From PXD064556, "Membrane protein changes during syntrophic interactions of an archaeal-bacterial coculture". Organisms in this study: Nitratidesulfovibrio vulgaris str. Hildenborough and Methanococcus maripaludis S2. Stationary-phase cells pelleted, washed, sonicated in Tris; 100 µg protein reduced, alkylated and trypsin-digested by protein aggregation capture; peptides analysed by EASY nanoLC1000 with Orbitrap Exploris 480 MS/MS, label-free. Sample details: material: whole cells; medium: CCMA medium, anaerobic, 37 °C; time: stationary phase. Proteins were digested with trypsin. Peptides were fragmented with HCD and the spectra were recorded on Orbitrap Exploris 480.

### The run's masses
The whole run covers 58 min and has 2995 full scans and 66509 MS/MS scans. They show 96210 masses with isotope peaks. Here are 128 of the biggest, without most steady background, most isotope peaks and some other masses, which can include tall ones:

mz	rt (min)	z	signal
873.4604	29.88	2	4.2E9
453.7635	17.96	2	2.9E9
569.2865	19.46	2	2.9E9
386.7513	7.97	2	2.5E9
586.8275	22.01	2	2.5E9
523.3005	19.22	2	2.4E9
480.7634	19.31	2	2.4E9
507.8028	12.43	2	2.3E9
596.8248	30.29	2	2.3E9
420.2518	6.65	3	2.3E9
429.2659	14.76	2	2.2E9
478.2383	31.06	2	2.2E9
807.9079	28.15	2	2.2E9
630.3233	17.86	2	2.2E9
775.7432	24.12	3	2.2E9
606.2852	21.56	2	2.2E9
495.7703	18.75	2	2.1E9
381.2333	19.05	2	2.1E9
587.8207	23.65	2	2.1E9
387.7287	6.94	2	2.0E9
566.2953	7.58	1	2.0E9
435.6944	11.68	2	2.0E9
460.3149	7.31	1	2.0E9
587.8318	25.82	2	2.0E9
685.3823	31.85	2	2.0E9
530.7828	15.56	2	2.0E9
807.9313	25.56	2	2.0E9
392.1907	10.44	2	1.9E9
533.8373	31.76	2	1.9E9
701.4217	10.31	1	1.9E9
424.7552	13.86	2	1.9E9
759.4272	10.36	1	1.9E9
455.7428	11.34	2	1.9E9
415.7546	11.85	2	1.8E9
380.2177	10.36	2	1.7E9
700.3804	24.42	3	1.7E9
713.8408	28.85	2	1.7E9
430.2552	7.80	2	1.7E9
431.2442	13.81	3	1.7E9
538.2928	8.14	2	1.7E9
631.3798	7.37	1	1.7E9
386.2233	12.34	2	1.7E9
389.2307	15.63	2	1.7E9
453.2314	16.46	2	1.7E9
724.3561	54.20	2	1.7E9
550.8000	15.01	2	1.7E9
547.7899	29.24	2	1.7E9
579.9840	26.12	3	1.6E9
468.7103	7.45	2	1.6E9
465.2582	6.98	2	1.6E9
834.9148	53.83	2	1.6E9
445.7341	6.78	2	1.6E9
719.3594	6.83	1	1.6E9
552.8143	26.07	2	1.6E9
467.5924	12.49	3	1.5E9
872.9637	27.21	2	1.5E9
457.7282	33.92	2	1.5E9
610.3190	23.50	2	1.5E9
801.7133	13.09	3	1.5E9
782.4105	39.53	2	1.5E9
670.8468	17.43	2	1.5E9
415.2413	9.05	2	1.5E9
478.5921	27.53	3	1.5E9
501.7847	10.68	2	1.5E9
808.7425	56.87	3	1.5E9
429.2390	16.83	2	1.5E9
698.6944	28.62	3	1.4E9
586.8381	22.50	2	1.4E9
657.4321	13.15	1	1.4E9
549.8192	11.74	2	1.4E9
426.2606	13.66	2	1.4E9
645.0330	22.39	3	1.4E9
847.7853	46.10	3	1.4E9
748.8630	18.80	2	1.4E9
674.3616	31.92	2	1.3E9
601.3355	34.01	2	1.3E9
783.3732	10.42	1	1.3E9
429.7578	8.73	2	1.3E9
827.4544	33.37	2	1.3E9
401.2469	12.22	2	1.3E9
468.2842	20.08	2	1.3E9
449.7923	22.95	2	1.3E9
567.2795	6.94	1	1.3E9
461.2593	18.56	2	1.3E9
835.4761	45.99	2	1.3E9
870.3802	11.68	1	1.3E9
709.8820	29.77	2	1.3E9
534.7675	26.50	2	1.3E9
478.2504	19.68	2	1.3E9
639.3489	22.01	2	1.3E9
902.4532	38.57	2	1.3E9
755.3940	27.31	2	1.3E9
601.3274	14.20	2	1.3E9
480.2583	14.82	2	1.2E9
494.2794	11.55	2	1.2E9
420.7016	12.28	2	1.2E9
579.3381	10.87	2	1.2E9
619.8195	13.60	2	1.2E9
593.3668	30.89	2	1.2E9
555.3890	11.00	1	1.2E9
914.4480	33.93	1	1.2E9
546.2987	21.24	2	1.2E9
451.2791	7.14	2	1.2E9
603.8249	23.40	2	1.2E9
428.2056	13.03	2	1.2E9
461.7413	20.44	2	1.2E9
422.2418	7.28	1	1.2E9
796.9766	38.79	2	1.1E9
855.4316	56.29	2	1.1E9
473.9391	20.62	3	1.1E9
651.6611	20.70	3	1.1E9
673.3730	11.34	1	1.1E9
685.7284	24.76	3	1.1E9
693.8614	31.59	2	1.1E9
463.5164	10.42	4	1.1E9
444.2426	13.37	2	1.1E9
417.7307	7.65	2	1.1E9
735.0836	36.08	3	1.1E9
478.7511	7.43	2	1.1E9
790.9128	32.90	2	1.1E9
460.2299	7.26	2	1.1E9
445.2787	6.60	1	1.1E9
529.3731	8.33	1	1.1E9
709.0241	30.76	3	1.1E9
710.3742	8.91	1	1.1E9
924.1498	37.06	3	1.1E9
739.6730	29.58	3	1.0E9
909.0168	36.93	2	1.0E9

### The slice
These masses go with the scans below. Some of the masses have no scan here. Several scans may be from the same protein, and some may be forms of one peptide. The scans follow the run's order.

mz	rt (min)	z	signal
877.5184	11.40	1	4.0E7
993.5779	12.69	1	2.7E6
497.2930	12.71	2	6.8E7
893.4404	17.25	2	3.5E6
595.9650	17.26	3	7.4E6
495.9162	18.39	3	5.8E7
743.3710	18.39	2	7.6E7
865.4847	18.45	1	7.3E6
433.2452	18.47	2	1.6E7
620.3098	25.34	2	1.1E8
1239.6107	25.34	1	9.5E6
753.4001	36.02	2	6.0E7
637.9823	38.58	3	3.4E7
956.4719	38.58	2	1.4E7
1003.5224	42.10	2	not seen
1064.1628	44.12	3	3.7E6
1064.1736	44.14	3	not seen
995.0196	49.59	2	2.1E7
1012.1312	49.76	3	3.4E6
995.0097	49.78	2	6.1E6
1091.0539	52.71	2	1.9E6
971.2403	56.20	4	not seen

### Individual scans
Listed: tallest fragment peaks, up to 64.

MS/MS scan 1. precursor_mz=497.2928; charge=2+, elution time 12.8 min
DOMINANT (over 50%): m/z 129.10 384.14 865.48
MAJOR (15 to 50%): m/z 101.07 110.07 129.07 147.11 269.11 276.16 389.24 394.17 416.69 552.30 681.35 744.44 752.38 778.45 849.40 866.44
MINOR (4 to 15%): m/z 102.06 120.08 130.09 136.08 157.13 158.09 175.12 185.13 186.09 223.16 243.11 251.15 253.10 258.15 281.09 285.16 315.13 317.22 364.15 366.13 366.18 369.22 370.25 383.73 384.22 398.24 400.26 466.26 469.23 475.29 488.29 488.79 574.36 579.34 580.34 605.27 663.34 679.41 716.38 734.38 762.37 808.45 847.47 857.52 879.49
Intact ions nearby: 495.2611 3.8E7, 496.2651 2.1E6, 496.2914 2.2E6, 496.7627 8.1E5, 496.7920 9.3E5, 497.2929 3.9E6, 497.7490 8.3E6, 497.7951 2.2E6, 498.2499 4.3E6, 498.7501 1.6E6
Peak identities:
147.11: y1 +K
317.22: y3 +GL
475.29: y5 +SA
574.36: y6 +V
778.45: y8 +GF
865.48: y9 +S
734.38: b8
847.47: b9 +L
129.10: y1-H2O
130.09: y1-NH3
370.25: y4-H2O
716.38: b8-H2O
488.29: precursor-H2O++
120.08: immonium F
Proposed sequence: KSGFVSAGLK [very high]
Source protein: Uncharacterized protein (DVU_1005, Q72DC4, Nitratidesulfovibrio vulgaris)
Likely also present: GANAEYLEK/2 at m/z 497.75, with b2 129.07, b3 243.11, y2 276.16, y3 389.24, y4 552.30, y5 681.35, y6 752.38

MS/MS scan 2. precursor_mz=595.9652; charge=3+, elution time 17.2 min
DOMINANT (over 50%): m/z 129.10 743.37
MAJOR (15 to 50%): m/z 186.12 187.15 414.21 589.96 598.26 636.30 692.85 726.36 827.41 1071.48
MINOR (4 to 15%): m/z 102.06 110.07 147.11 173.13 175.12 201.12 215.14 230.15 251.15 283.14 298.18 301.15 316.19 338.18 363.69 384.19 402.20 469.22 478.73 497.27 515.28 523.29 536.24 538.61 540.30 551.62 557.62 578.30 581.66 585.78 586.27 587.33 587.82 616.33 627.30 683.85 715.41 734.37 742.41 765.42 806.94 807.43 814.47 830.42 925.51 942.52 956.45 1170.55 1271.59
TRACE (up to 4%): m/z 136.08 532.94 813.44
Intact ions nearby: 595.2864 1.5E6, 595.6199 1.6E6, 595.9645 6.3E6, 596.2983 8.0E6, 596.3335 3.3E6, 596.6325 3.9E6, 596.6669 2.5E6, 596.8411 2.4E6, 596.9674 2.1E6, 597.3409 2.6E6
Peak identities:
175.12: y1 +R
338.18: y2 +Y
469.22: y3 +M
598.26: y4 +E
726.36: y5 +K
363.69: y5++
827.41: y6 +T
414.21: y6++
956.45: y7 +E
478.73: y7++
1071.48: y8 +D
536.24: y8++
1170.55: y9 +V
585.78: y9++
1271.59: y10 +T
636.30: y10++
692.85: y11++ +L
743.37: y12++ +T
538.61: y13+++ +K
557.62: y14+++ +G
301.15: b3 +DGK
402.20: b4 +T
515.28: b5 +L
616.33: b6 +T
715.41: b7 +V
830.42: b8 +D
627.30: y10-H2O++
683.85: y11-H2O++
734.37: y12-H2O++
283.14: b3-H2O
384.19: b4-H2O
497.27: b5-H2O
589.96: precursor-H2O+++
173.13: internal-TV-CO
186.12: internal-GK
187.15: internal-TL-CO
201.12: internal-TV
215.14: internal-TL
230.15: internal-KT
298.18: internal-TLT-H2O
316.19: internal-TLT
102.06: immonium E
136.08: immonium Y
Proposed sequence: DGKTLTVDETKEMYR [very high]
Source protein: Uncharacterized protein (DVU_1005, Q72DC4, Nitratidesulfovibrio vulgaris)

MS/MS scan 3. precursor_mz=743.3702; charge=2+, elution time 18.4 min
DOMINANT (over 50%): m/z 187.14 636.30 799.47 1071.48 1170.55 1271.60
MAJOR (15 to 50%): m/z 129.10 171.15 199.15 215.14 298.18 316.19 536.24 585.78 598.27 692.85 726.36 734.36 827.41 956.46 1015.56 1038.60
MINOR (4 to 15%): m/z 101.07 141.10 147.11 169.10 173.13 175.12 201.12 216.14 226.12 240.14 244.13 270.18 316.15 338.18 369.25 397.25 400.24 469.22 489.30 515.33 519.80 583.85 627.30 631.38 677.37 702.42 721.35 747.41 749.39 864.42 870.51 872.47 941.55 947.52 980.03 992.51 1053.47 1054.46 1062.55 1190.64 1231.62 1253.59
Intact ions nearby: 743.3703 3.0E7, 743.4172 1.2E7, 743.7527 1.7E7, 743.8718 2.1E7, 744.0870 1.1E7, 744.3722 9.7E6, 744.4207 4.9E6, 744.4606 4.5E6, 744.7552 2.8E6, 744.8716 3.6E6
Against scan 2, this peptide measures about 300.15 Da lighter. Shared peaks include scan 2's y7, y8, y8++, y9, y9++, y10, y10++ and y11++. Shifted by that mass: scan 2's b5 to 215.14 (b2 here), b6 to 316.19 (b3 here).
Peak identities:
175.12: y1 +R
338.18: y2 +Y
469.22: y3 +M
598.27: y4 +E
726.36: y5 +K
827.41: y6 +T
956.46: y7 +E
1071.48: y8 +D
536.24: y8++
1170.55: y9 +V
585.78: y9++
1271.60: y10 +T
636.30: y10++
692.85: y11++ +L
215.14: b2 +TL
316.19: b3 +T
1053.47: y8-H2O
1054.46: y8-NH3
1253.59: y10-H2O
627.30: y10-H2O++
298.18: b3-H2O
397.25: b4-H2O
187.14: a2
734.36: precursor-H2O++
173.13: internal-TV-CO
201.12: internal-TV
316.15: internal-TVD
Proposed sequence: TLTVDETKEMYR [very high]
Source protein: Uncharacterized protein (DVU_1005, Q72DC4, Nitratidesulfovibrio vulgaris)
Likely also present: VVASKFDTVDKPAAPAAATQLK/3 at m/z 743.42, with y1 147.11, b2 199.15, b3 270.18, y4 489.30, y6 631.38, y7 702.42, b7 747.41, y8 799.47, y9 870.51, y10 941.55, b9 947.52, y11 1038.60, b10 1062.55, b11 1190.64

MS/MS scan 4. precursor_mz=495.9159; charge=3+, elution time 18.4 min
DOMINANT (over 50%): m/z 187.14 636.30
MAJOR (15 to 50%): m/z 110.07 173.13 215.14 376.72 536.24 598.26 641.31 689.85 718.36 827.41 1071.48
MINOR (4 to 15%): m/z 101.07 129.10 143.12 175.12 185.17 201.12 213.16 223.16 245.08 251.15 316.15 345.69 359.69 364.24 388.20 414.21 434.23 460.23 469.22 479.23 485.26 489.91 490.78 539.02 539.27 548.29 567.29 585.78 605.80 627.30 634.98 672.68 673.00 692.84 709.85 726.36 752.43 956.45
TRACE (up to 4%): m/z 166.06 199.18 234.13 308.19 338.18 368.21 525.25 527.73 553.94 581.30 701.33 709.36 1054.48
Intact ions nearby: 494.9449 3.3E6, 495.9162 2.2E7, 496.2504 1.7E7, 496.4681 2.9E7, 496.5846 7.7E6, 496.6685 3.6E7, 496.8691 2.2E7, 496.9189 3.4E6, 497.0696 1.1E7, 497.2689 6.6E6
Same neutral mass as scan 3, in a different charge state and at about the same time. Shared peaks include scan 3's y5, y6, y7, y8, y8++, y9++, y10++ and y11++.
Peak identities:
175.12: y1 +R
338.18: y2 +Y
469.22: y3 +M
598.26: y4 +E
726.36: y5 +K
827.41: y6 +T
414.21: y6++
956.45: y7 +E
1071.48: y8 +D
536.24: y8++
585.78: y9++ +V
636.30: y10++ +T
692.84: y11++ +L
215.14: b2 +TL
527.73: y8-NH3++
627.30: y10-H2O++
641.31: b6-H2O
187.14: a2
489.91: precursor-H2O+++
173.13: internal-TV-CO
201.12: internal-TV
245.08: internal-DE
316.15: internal-TVD
Proposed sequence: TLTVDETKEMYR [very high]
Source protein: Uncharacterized protein (DVU_1005, Q72DC4, Nitratidesulfovibrio vulgaris)

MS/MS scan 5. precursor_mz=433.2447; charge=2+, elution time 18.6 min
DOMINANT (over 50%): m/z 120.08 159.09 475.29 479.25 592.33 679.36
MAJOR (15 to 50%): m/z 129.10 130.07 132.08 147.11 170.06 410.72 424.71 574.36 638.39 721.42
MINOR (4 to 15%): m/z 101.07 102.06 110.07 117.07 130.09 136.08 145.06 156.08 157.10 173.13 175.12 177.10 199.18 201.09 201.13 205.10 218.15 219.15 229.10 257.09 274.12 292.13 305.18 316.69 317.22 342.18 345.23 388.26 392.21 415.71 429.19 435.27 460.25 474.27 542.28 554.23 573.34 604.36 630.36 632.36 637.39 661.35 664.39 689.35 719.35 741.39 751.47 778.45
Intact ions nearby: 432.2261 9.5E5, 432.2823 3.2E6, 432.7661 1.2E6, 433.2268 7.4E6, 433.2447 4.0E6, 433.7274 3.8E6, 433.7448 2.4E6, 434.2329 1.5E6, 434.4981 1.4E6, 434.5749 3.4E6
Relative to scan 1, this peptide measures about 128.10 Da lighter. The peaks in common include that scan's y1, y3, y5, y6 and y8.
Peak identities:
147.11: y1 +K
317.22: y3 +GL
388.26: y4 +A
475.29: y5 +S
574.36: y6 +V
721.42: y7 +F
778.45: y8 +G
145.06: b2 +SG
292.13: b3 +F
129.10: y1-H2O
130.09: y1-NH3
274.12: b3-H2O
117.07: a2
120.08: immonium F
Proposed sequence: SGFVSAGLK [very high]
Source protein: Uncharacterized protein (DVU_1005, Q72DC4, Nitratidesulfovibrio vulgaris)
Likely also present: WSLSSSAK/2 at m/z 433.23, with y2 218.15, y3 305.18, y4 392.21, y5 479.25, y6 592.33, y7 679.36

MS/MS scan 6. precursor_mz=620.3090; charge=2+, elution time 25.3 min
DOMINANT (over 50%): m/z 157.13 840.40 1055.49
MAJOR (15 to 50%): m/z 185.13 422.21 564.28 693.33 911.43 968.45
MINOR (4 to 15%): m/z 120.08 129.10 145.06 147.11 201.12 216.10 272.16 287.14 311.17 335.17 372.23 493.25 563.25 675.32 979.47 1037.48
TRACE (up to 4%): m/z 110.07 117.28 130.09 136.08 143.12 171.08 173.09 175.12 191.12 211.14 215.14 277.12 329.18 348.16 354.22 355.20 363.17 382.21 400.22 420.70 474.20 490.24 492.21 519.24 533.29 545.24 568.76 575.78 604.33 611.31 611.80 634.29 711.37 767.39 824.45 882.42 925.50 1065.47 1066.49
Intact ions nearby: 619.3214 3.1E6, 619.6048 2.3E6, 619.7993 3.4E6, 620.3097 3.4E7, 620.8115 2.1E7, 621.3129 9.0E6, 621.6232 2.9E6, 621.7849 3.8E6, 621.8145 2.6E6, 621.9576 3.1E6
Peak identities:
147.11: y1 +K
335.17: y3 +GM
422.21: y4 +S
493.25: y5 +A
564.28: y6 +A
693.33: y7 +E
840.40: y8 +F
420.70: y8++
911.43: y9 +A
968.45: y10 +G
1055.49: y11 +S
185.13: b2 +AL
272.16: b3 +S
329.18: b4 +G
400.22: b5 +A
129.10: y1-H2O
130.09: y1-NH3
675.32: y7-H2O
1037.48: y11-H2O
519.24: y11-H2O++
575.78: y12-H2O++
311.17: b4-H2O
382.21: b5-H2O
157.13: a2
372.23: a5
611.31: precursor-H2O++
145.06: internal-SG
201.12: internal-LS
216.10: internal-SGA
277.12: internal-FE
287.14: internal-AASG
348.16: internal-AFE
363.17: internal-SGAF
120.08: immonium F
611.80: precursor-H2O++ M+1
Proposed sequence: ALSGAFEAASGMK [very high]
Source protein: Uncharacterized protein (DVU_1005, Q72DC4, Nitratidesulfovibrio vulgaris)

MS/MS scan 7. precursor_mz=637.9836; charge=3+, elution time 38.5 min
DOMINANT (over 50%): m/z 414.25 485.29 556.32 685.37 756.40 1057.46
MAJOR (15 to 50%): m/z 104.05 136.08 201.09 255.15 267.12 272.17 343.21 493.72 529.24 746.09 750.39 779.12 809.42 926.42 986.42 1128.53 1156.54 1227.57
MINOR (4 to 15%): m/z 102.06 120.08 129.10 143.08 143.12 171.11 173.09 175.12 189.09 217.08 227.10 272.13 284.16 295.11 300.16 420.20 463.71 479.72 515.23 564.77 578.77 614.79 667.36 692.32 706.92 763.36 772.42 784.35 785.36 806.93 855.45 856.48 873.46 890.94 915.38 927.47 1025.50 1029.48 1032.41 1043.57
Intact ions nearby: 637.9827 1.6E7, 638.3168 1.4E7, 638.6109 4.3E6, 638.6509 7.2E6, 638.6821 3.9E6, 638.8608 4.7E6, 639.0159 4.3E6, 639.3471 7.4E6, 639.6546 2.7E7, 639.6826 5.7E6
Peak identities:
175.12: y1 +R
272.17: y2 +P
343.21: y3 +A
414.25: y4 +A
485.29: y5 +A
556.32: y6 +A
685.37: y7 +E
756.40: y8 +A
809.42: y16++
890.94: y17++ +Y
295.11: b2 +MY
784.35: b6
915.38: b7 +M
986.42: b8 +A
493.72: b8++
1057.46: b9 +A
529.24: b9++
1156.54: b10 +V
578.77: b10++
1227.57: b11 +A
785.36: b15++
255.15: y2-NH3
667.36: y7-H2O
267.12: a2
143.08: internal-AA
143.12: internal-AV-CO
171.11: internal-AV
173.09: internal-AE-CO
201.09: internal-AE
300.16: internal-VAE
102.06: immonium E
104.05: immonium M
120.08: immonium F
136.08: immonium Y
Proposed sequence: MYADRFMAAVAEAAAAPR [very high]
Source protein: Uncharacterized protein (DVU_1005, Q72DC4, Nitratidesulfovibrio vulgaris)

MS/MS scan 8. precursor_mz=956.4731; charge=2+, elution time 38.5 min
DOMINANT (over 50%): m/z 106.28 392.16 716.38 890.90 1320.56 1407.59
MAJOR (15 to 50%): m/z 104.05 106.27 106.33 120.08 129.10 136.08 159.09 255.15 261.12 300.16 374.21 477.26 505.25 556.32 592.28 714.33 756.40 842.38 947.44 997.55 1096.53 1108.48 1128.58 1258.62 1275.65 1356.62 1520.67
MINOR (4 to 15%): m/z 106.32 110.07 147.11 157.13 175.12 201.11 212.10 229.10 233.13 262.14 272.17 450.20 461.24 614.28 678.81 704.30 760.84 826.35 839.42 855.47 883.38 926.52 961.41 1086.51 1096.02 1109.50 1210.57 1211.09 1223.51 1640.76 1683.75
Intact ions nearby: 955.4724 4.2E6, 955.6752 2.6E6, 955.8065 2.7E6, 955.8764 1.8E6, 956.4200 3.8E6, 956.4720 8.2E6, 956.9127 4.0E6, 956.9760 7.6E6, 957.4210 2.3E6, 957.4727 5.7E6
The same neutral mass as scan 7, at another charge and at about the same time. Recurring here: that scan's y1, y2, y6 and y8.
Peak identities:
175.12: y1 +R
272.17: y2 +P
556.32: y6
756.40: y8 +AE
855.47: y9 +V
926.52: y10 +A
997.55: y11 +A
1128.58: y12 +M
1275.65: y13 +F
716.38: y14++ +R
1356.62: b12
678.81: b12++
714.33: b13++ +A
1640.76: b16 +AAA
255.15: y2-NH3
1258.62: y13-NH3
300.16: internal-VAE
104.05: immonium M
120.08: immonium F
136.08: immonium Y
Proposed sequence: MYADRFMAAVAEAAAAPR [very high]
Source protein: Uncharacterized protein (DVU_1005, Q72DC4, Nitratidesulfovibrio vulgaris)

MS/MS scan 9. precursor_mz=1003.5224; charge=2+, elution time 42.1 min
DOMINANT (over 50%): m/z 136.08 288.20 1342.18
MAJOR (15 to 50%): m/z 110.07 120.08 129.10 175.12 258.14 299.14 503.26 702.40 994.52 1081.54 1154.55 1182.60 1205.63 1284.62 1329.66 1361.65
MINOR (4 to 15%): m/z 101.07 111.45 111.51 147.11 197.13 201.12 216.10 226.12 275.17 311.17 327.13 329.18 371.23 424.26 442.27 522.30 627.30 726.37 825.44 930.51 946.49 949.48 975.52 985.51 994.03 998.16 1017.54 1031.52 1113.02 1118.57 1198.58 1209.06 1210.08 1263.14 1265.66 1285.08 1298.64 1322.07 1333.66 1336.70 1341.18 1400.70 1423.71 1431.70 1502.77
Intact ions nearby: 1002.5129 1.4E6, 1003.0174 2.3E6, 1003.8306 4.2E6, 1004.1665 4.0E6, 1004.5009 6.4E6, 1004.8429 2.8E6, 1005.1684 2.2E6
Peak identities:
175.12: y1 +R
522.30: y4 +ALY
994.52: y8
1081.54: y9 +S
1182.60: y10 +T
1329.66: y11 +F
1400.70: y12 +A
258.14: b3 +SAV
371.23: b4 +L
442.27: b5 +A
930.51: y8-CH4SO
1017.54: y9-CH4SO
1265.66: y11-CH4SO
1336.70: y12-CH4SO
424.26: b5-H2O
994.03: precursor-H2O++
120.08: immonium F
136.08: immonium Y
Proposed sequence: SAVLAYAFTSPM[+15.9949]LDALYR selected as M+1 [high]; SAVLAYAFTSP[+15.9949]MLDALYR selected as M+1 [very low]
Too few site-determining ions to place the modification firmly.
Source protein: Uncharacterized protein (DVU_1005, Q72DC4, Nitratidesulfovibrio vulgaris)

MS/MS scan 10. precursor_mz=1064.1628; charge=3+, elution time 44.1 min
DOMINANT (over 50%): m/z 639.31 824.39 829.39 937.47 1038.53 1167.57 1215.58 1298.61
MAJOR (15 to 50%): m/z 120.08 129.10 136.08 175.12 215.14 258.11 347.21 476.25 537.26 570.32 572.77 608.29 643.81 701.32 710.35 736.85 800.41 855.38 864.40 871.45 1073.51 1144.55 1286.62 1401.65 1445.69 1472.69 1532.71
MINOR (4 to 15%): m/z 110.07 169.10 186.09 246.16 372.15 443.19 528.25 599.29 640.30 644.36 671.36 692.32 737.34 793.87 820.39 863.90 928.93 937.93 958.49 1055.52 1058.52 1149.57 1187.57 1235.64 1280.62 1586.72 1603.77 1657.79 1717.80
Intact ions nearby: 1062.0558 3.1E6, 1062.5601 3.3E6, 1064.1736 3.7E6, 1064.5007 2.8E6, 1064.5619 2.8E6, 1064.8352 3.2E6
Peak identities:
175.12: y1 +R
246.16: y2 +A
347.21: y3 +T
476.25: y4 +E
639.31: y5 +Y
710.35: y6 +A
824.39: y7 +N
937.47: y8 +L
1038.53: y9 +T
1167.57: y10 +E
1298.61: y11 +M
1445.69: y12 +F
1532.71: y13 +S
1603.77: y14 +A
1717.80: y15 +N
570.32: b5
671.36: b6 +T
800.41: b7 +E
871.45: b8 +A
958.49: b9 +S
1073.51: b10 +D
537.26: b10++
1144.55: b11 +A
572.77: b11++
1215.58: b12 +A
608.29: b12++
1286.62: b13 +A
643.81: b13++
1401.65: b14 +D
701.32: b14++
1472.69: b15 +A
736.85: b15++
1586.72: b16 +N
793.87: b16++
1657.79: b17 +A
829.39: b17++
1149.57: y10-H2O
528.25: b10-H2O++
599.29: b12-H2O++
692.32: b14-H2O++
820.39: b17-H2O++
863.90: b18-H2O++
864.40: b18-NH3++
937.93: b19-NH3++
186.09: internal-AN
215.14: internal-TL
258.11: internal-DAA
372.15: internal-ADAN
120.08: immonium F
136.08: immonium Y
Proposed sequence: RVGAWTEASDAAADANASFMETLNAYETAR selected as M+1 [very high]
Source protein: Uncharacterized protein (DVU_1005, Q72DC4, Nitratidesulfovibrio vulgaris)

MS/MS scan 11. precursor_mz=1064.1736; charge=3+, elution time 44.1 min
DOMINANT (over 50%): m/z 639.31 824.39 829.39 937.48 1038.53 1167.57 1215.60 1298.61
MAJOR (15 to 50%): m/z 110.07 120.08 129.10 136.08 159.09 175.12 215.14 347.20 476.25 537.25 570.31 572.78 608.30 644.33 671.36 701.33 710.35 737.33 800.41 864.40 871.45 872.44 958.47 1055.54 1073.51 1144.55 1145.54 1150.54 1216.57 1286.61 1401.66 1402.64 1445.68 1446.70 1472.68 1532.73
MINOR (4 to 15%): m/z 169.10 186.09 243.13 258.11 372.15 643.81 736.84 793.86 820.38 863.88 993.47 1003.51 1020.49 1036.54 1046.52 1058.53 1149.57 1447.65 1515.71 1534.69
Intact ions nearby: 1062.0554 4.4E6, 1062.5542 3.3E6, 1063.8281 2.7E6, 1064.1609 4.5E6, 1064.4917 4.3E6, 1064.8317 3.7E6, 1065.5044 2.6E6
Peak identities:
175.12: y1 +R
347.20: y3 +TA
476.25: y4 +E
639.31: y5 +Y
710.35: y6 +A
824.39: y7 +N
937.48: y8 +L
1038.53: y9 +T
1167.57: y10 +E
1298.61: y11 +M
1445.68: y12 +F
1532.73: y13 +S
570.31: b5
671.36: b6 +T
800.41: b7 +E
871.45: b8 +A
958.47: b9 +S
1073.51: b10 +D
537.25: b10++
1144.55: b11 +A
572.78: b11++
1215.60: b12 +A
608.30: b12++
1286.61: b13 +A
643.81: b13++
1401.66: b14 +D
701.33: b14++
1472.68: b15 +A
736.84: b15++
793.86: b16++ +N
829.39: b17++ +A
1149.57: y10-H2O
1150.54: y10-NH3
1515.71: y13-NH3
820.38: b17-H2O++
863.88: b18-H2O++
864.40: b18-NH3++
186.09: internal-AN
215.14: internal-TL
258.11: internal-DAA
372.15: internal-ADAN
120.08: immonium F
136.08: immonium Y
159.09: immonium W
Proposed sequence: RVGAWTEASDAAADANASFMETLNAYETAR selected as M+1 [high]
Source protein: Uncharacterized protein (DVU_1005, Q72DC4, Nitratidesulfovibrio vulgaris)

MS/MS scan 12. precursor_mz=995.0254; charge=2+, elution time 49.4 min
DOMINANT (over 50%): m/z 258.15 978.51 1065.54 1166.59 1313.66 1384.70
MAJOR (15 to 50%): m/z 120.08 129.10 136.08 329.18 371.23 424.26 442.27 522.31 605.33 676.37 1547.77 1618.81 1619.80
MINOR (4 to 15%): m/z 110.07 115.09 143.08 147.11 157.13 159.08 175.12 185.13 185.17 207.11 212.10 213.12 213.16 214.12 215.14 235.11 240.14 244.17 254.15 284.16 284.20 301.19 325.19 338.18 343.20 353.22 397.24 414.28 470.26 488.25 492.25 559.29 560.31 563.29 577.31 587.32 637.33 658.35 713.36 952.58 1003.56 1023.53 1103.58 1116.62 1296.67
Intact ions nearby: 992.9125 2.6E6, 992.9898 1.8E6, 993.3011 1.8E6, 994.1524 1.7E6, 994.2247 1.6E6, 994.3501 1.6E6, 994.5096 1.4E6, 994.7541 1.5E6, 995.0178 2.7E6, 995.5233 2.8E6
Peak identities:
175.12: y1 +R
338.18: y2 +Y
522.31: y4 +AL
637.33: y5 +D
978.51: y8 +PML
1065.54: y9 +S
1166.59: y10 +T
1313.66: y11 +F
1384.70: y12 +A
1547.77: y13 +Y
1618.81: y14 +A
159.08: b2 +SA
258.15: b3 +V
371.23: b4 +L
442.27: b5 +A
605.33: b6 +Y
676.37: b7 +A
240.14: b3-H2O
353.22: b4-H2O
424.26: b5-H2O
587.32: b6-H2O
658.35: b7-H2O
414.28: a5
157.13: internal-LA-CO
185.13: internal-LA
185.17: internal-VL-CO
207.11: internal-AY-CO
213.16: internal-VL
235.11: internal-AY
284.20: internal-AVL
120.08: immonium F
136.08: immonium Y
1619.80: y14 M+1
Proposed sequence: SAVLAYAFTSPMLDALYR [high]
Source protein: Uncharacterized protein (DVU_1005, Q72DC4, Nitratidesulfovibrio vulgaris)

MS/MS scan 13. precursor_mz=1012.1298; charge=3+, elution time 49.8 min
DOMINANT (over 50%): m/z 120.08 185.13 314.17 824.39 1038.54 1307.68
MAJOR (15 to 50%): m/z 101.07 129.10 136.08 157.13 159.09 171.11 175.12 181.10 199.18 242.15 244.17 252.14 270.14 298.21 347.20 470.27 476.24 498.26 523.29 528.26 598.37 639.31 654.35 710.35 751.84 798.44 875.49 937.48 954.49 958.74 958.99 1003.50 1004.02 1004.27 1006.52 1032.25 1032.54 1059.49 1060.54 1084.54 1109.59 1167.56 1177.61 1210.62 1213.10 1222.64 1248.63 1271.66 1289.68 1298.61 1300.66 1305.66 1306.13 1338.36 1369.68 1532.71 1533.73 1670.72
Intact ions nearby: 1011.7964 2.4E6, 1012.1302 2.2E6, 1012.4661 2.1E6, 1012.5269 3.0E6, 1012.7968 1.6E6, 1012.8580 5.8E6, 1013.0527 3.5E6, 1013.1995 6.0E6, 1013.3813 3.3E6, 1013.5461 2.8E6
Peak identities:
175.12: y1 +R
347.20: y3 +TA
476.24: y4 +E
639.31: y5 +Y
710.35: y6 +A
824.39: y7 +N
937.48: y8 +L
1038.54: y9 +T
1167.56: y10 +E
1298.61: y11 +M
1532.71: y13 +SF
1059.49: b11
129.10: a2
120.08: immonium F
136.08: immonium Y
159.09: immonium W
Proposed sequence: VGAWTEASDAAADANASFMETLNAYETAR selected as M+1 [moderate]; VGAWTEASDAAADAN[+0.9840]ASFMETLNAYETAR [very low]
The 1 Da shift has two readings: isotope or deamidation.
Source protein: Uncharacterized protein (DVU_1005, Q72DC4, Nitratidesulfovibrio vulgaris)

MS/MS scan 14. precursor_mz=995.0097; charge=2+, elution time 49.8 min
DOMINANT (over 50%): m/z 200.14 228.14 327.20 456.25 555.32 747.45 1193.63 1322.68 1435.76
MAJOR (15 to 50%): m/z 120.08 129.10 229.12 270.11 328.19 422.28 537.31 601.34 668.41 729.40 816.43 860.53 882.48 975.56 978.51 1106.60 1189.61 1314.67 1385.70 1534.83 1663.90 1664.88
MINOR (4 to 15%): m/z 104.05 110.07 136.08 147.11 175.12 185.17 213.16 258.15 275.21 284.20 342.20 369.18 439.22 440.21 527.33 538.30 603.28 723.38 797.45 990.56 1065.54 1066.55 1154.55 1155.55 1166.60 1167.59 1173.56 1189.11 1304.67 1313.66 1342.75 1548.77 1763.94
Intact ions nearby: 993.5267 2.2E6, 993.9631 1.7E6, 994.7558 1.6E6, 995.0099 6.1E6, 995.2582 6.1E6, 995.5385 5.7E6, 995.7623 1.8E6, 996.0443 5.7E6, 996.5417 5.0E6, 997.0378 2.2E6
Same precursor as scan 12 and at about the same time. The peaks in common include that scan's b3, y1, y8, y9, y10 and y11.
Peak identities:
175.12: y1 +R
978.51: y8
1065.54: y9 +S
1166.60: y10 +T
1313.66: y11 +F
258.15: b3 +SAV
104.05: immonium M
120.08: immonium F
136.08: immonium Y
1066.55: y9 M+1
Proposed sequence: SAVLAYAFTSPMLDALYR [moderate]
Source protein: Uncharacterized protein (DVU_1005, Q72DC4, Nitratidesulfovibrio vulgaris), if the peptide is right

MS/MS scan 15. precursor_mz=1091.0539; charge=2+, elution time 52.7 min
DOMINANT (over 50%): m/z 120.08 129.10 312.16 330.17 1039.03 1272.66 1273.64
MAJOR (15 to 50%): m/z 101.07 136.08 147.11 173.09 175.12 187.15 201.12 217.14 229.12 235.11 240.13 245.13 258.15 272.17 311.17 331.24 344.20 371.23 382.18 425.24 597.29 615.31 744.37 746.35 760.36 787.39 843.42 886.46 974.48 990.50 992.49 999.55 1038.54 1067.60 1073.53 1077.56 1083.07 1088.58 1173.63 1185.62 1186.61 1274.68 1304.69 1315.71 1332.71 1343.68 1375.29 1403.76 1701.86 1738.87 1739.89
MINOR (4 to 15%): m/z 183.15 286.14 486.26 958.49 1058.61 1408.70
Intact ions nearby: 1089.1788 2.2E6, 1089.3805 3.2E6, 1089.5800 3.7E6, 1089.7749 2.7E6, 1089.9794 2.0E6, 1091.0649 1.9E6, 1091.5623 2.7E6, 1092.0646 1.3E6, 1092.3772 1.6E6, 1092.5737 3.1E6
Peak identities:
175.12: y1 +R
272.17: y2 +P
787.39: y6
886.46: y7 +V
999.55: y8 +L
1185.62: y9 +W
1272.66: y10 +S
235.11: b2 +YA
382.18: b3 +F
120.08: immonium F
136.08: immonium Y
Proposed sequence: YAFVEDLASWLVTNYHPR [very high]
Source protein: Uncharacterized protein (DVU_1005, Q72DC4, Nitratidesulfovibrio vulgaris)
Likely also present: DITIDGYVMDIETGDLVKIA/2 at m/z 1091.05, with b2 229.12, b3 330.17, y3 331.24, y10 1058.61, y12 1304.69, y16 1738.87

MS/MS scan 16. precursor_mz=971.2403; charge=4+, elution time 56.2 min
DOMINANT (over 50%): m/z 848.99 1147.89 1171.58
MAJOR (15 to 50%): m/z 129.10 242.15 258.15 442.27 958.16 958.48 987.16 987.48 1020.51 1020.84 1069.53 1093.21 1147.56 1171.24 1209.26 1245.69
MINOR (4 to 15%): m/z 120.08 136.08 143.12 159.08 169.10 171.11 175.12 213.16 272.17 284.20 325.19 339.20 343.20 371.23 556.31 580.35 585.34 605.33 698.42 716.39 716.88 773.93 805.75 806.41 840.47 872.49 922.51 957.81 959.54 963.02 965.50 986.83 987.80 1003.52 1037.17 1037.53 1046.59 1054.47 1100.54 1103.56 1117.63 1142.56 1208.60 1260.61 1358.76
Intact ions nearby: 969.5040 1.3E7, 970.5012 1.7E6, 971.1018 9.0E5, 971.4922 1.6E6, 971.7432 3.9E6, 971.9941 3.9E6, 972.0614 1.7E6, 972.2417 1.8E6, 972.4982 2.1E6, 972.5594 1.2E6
Relative to scan 12, the neutral mass is about 1892.90 Da heavier. Shared peaks include scan 12's b2, b3, b4, b5, b6 and y1.
Peak identities:
175.12: y1 +R
272.17: y2 +P
556.31: y6
716.39: y14++
805.75: y22+++
957.81: y26+++
986.83: y27+++ +S
1020.51: y28+++ +T
1069.53: y29+++ +F
1093.21: y30+++ +A
1147.56: y31+++ +Y
1171.24: y32+++ +A
159.08: b2 +SA
258.15: b3 +V
371.23: b4 +L
442.27: b5 +A
605.33: b6 +Y
242.15: internal-AAV
284.20: internal-AVL
120.08: immonium F
136.08: immonium Y
987.16: y27+++ M+1
1020.84: y28+++ M+1
1147.89: y31+++ M+1
1171.58: y32+++ M+1
Proposed sequence: SAVLAYAFTSPMLDALYRMYADRFMAAVAEAAAAPR [high]
Source protein: Uncharacterized protein (DVU_1005, Q72DC4, Nitratidesulfovibrio vulgaris)

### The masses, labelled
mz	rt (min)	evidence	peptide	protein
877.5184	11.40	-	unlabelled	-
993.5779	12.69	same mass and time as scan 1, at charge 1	KSGFVSAGLK	Uncharacterized protein (Q72DC4)
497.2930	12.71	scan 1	KSGFVSAGLK	Uncharacterized protein (Q72DC4)
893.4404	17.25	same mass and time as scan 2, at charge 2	DGKTLTVDETKEMYR	Uncharacterized protein (Q72DC4)
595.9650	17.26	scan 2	DGKTLTVDETKEMYR	Uncharacterized protein (Q72DC4)
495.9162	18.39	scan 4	TLTVDETKEMYR	Uncharacterized protein (Q72DC4)
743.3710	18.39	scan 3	TLTVDETKEMYR	Uncharacterized protein (Q72DC4)
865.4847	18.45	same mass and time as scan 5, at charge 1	SGFVSAGLK	Uncharacterized protein (Q72DC4)
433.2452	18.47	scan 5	SGFVSAGLK	Uncharacterized protein (Q72DC4)
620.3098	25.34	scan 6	ALSGAFEAASGMK	Uncharacterized protein (Q72DC4)
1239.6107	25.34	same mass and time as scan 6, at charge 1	ALSGAFEAASGMK	Uncharacterized protein (Q72DC4)
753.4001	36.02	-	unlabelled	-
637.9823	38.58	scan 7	MYADRFMAAVAEAAAAPR	Uncharacterized protein (Q72DC4)
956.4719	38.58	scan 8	MYADRFMAAVAEAAAAPR	Uncharacterized protein (Q72DC4)
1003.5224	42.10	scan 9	SAVLAYAFTSPM[+15.9949]LDALYR selected as M+1 (site uncertain)	Uncharacterized protein (Q72DC4)
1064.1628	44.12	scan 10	RVGAWTEASDAAADANASFMETLNAYETAR selected as M+1	Uncharacterized protein (Q72DC4)
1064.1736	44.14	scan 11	RVGAWTEASDAAADANASFMETLNAYETAR selected as M+1	Uncharacterized protein (Q72DC4)
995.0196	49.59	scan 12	SAVLAYAFTSPMLDALYR	Uncharacterized protein (Q72DC4)
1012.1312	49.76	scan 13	VGAWTEASDAAADANASFMETLNAYETAR selected as M+1 (uncertain)	Uncharacterized protein (Q72DC4)
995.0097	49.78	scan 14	SAVLAYAFTSPMLDALYR (uncertain)	Uncharacterized protein (Q72DC4), if the peptide is right
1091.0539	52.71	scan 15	YAFVEDLASWLVTNYHPR	Uncharacterized protein (Q72DC4)
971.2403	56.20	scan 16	SAVLAYAFTSPMLDALYRMYADRFMAAVAEAAAAPR	Uncharacterized protein (Q72DC4)

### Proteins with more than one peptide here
- Scans 1, 2, 3, 4, 5, 6, 7, 8, 9, 10, 11, 12, 13, 15 and 16: 11 peptides of Uncharacterized protein (DVU_1005, Q72DC4, Nitratidesulfovibrio vulgaris). These scans cover residues 127-144, 152-161, 186-236, 244-256 and 261-290 of its 406 residues. Scan 14 may belong here too.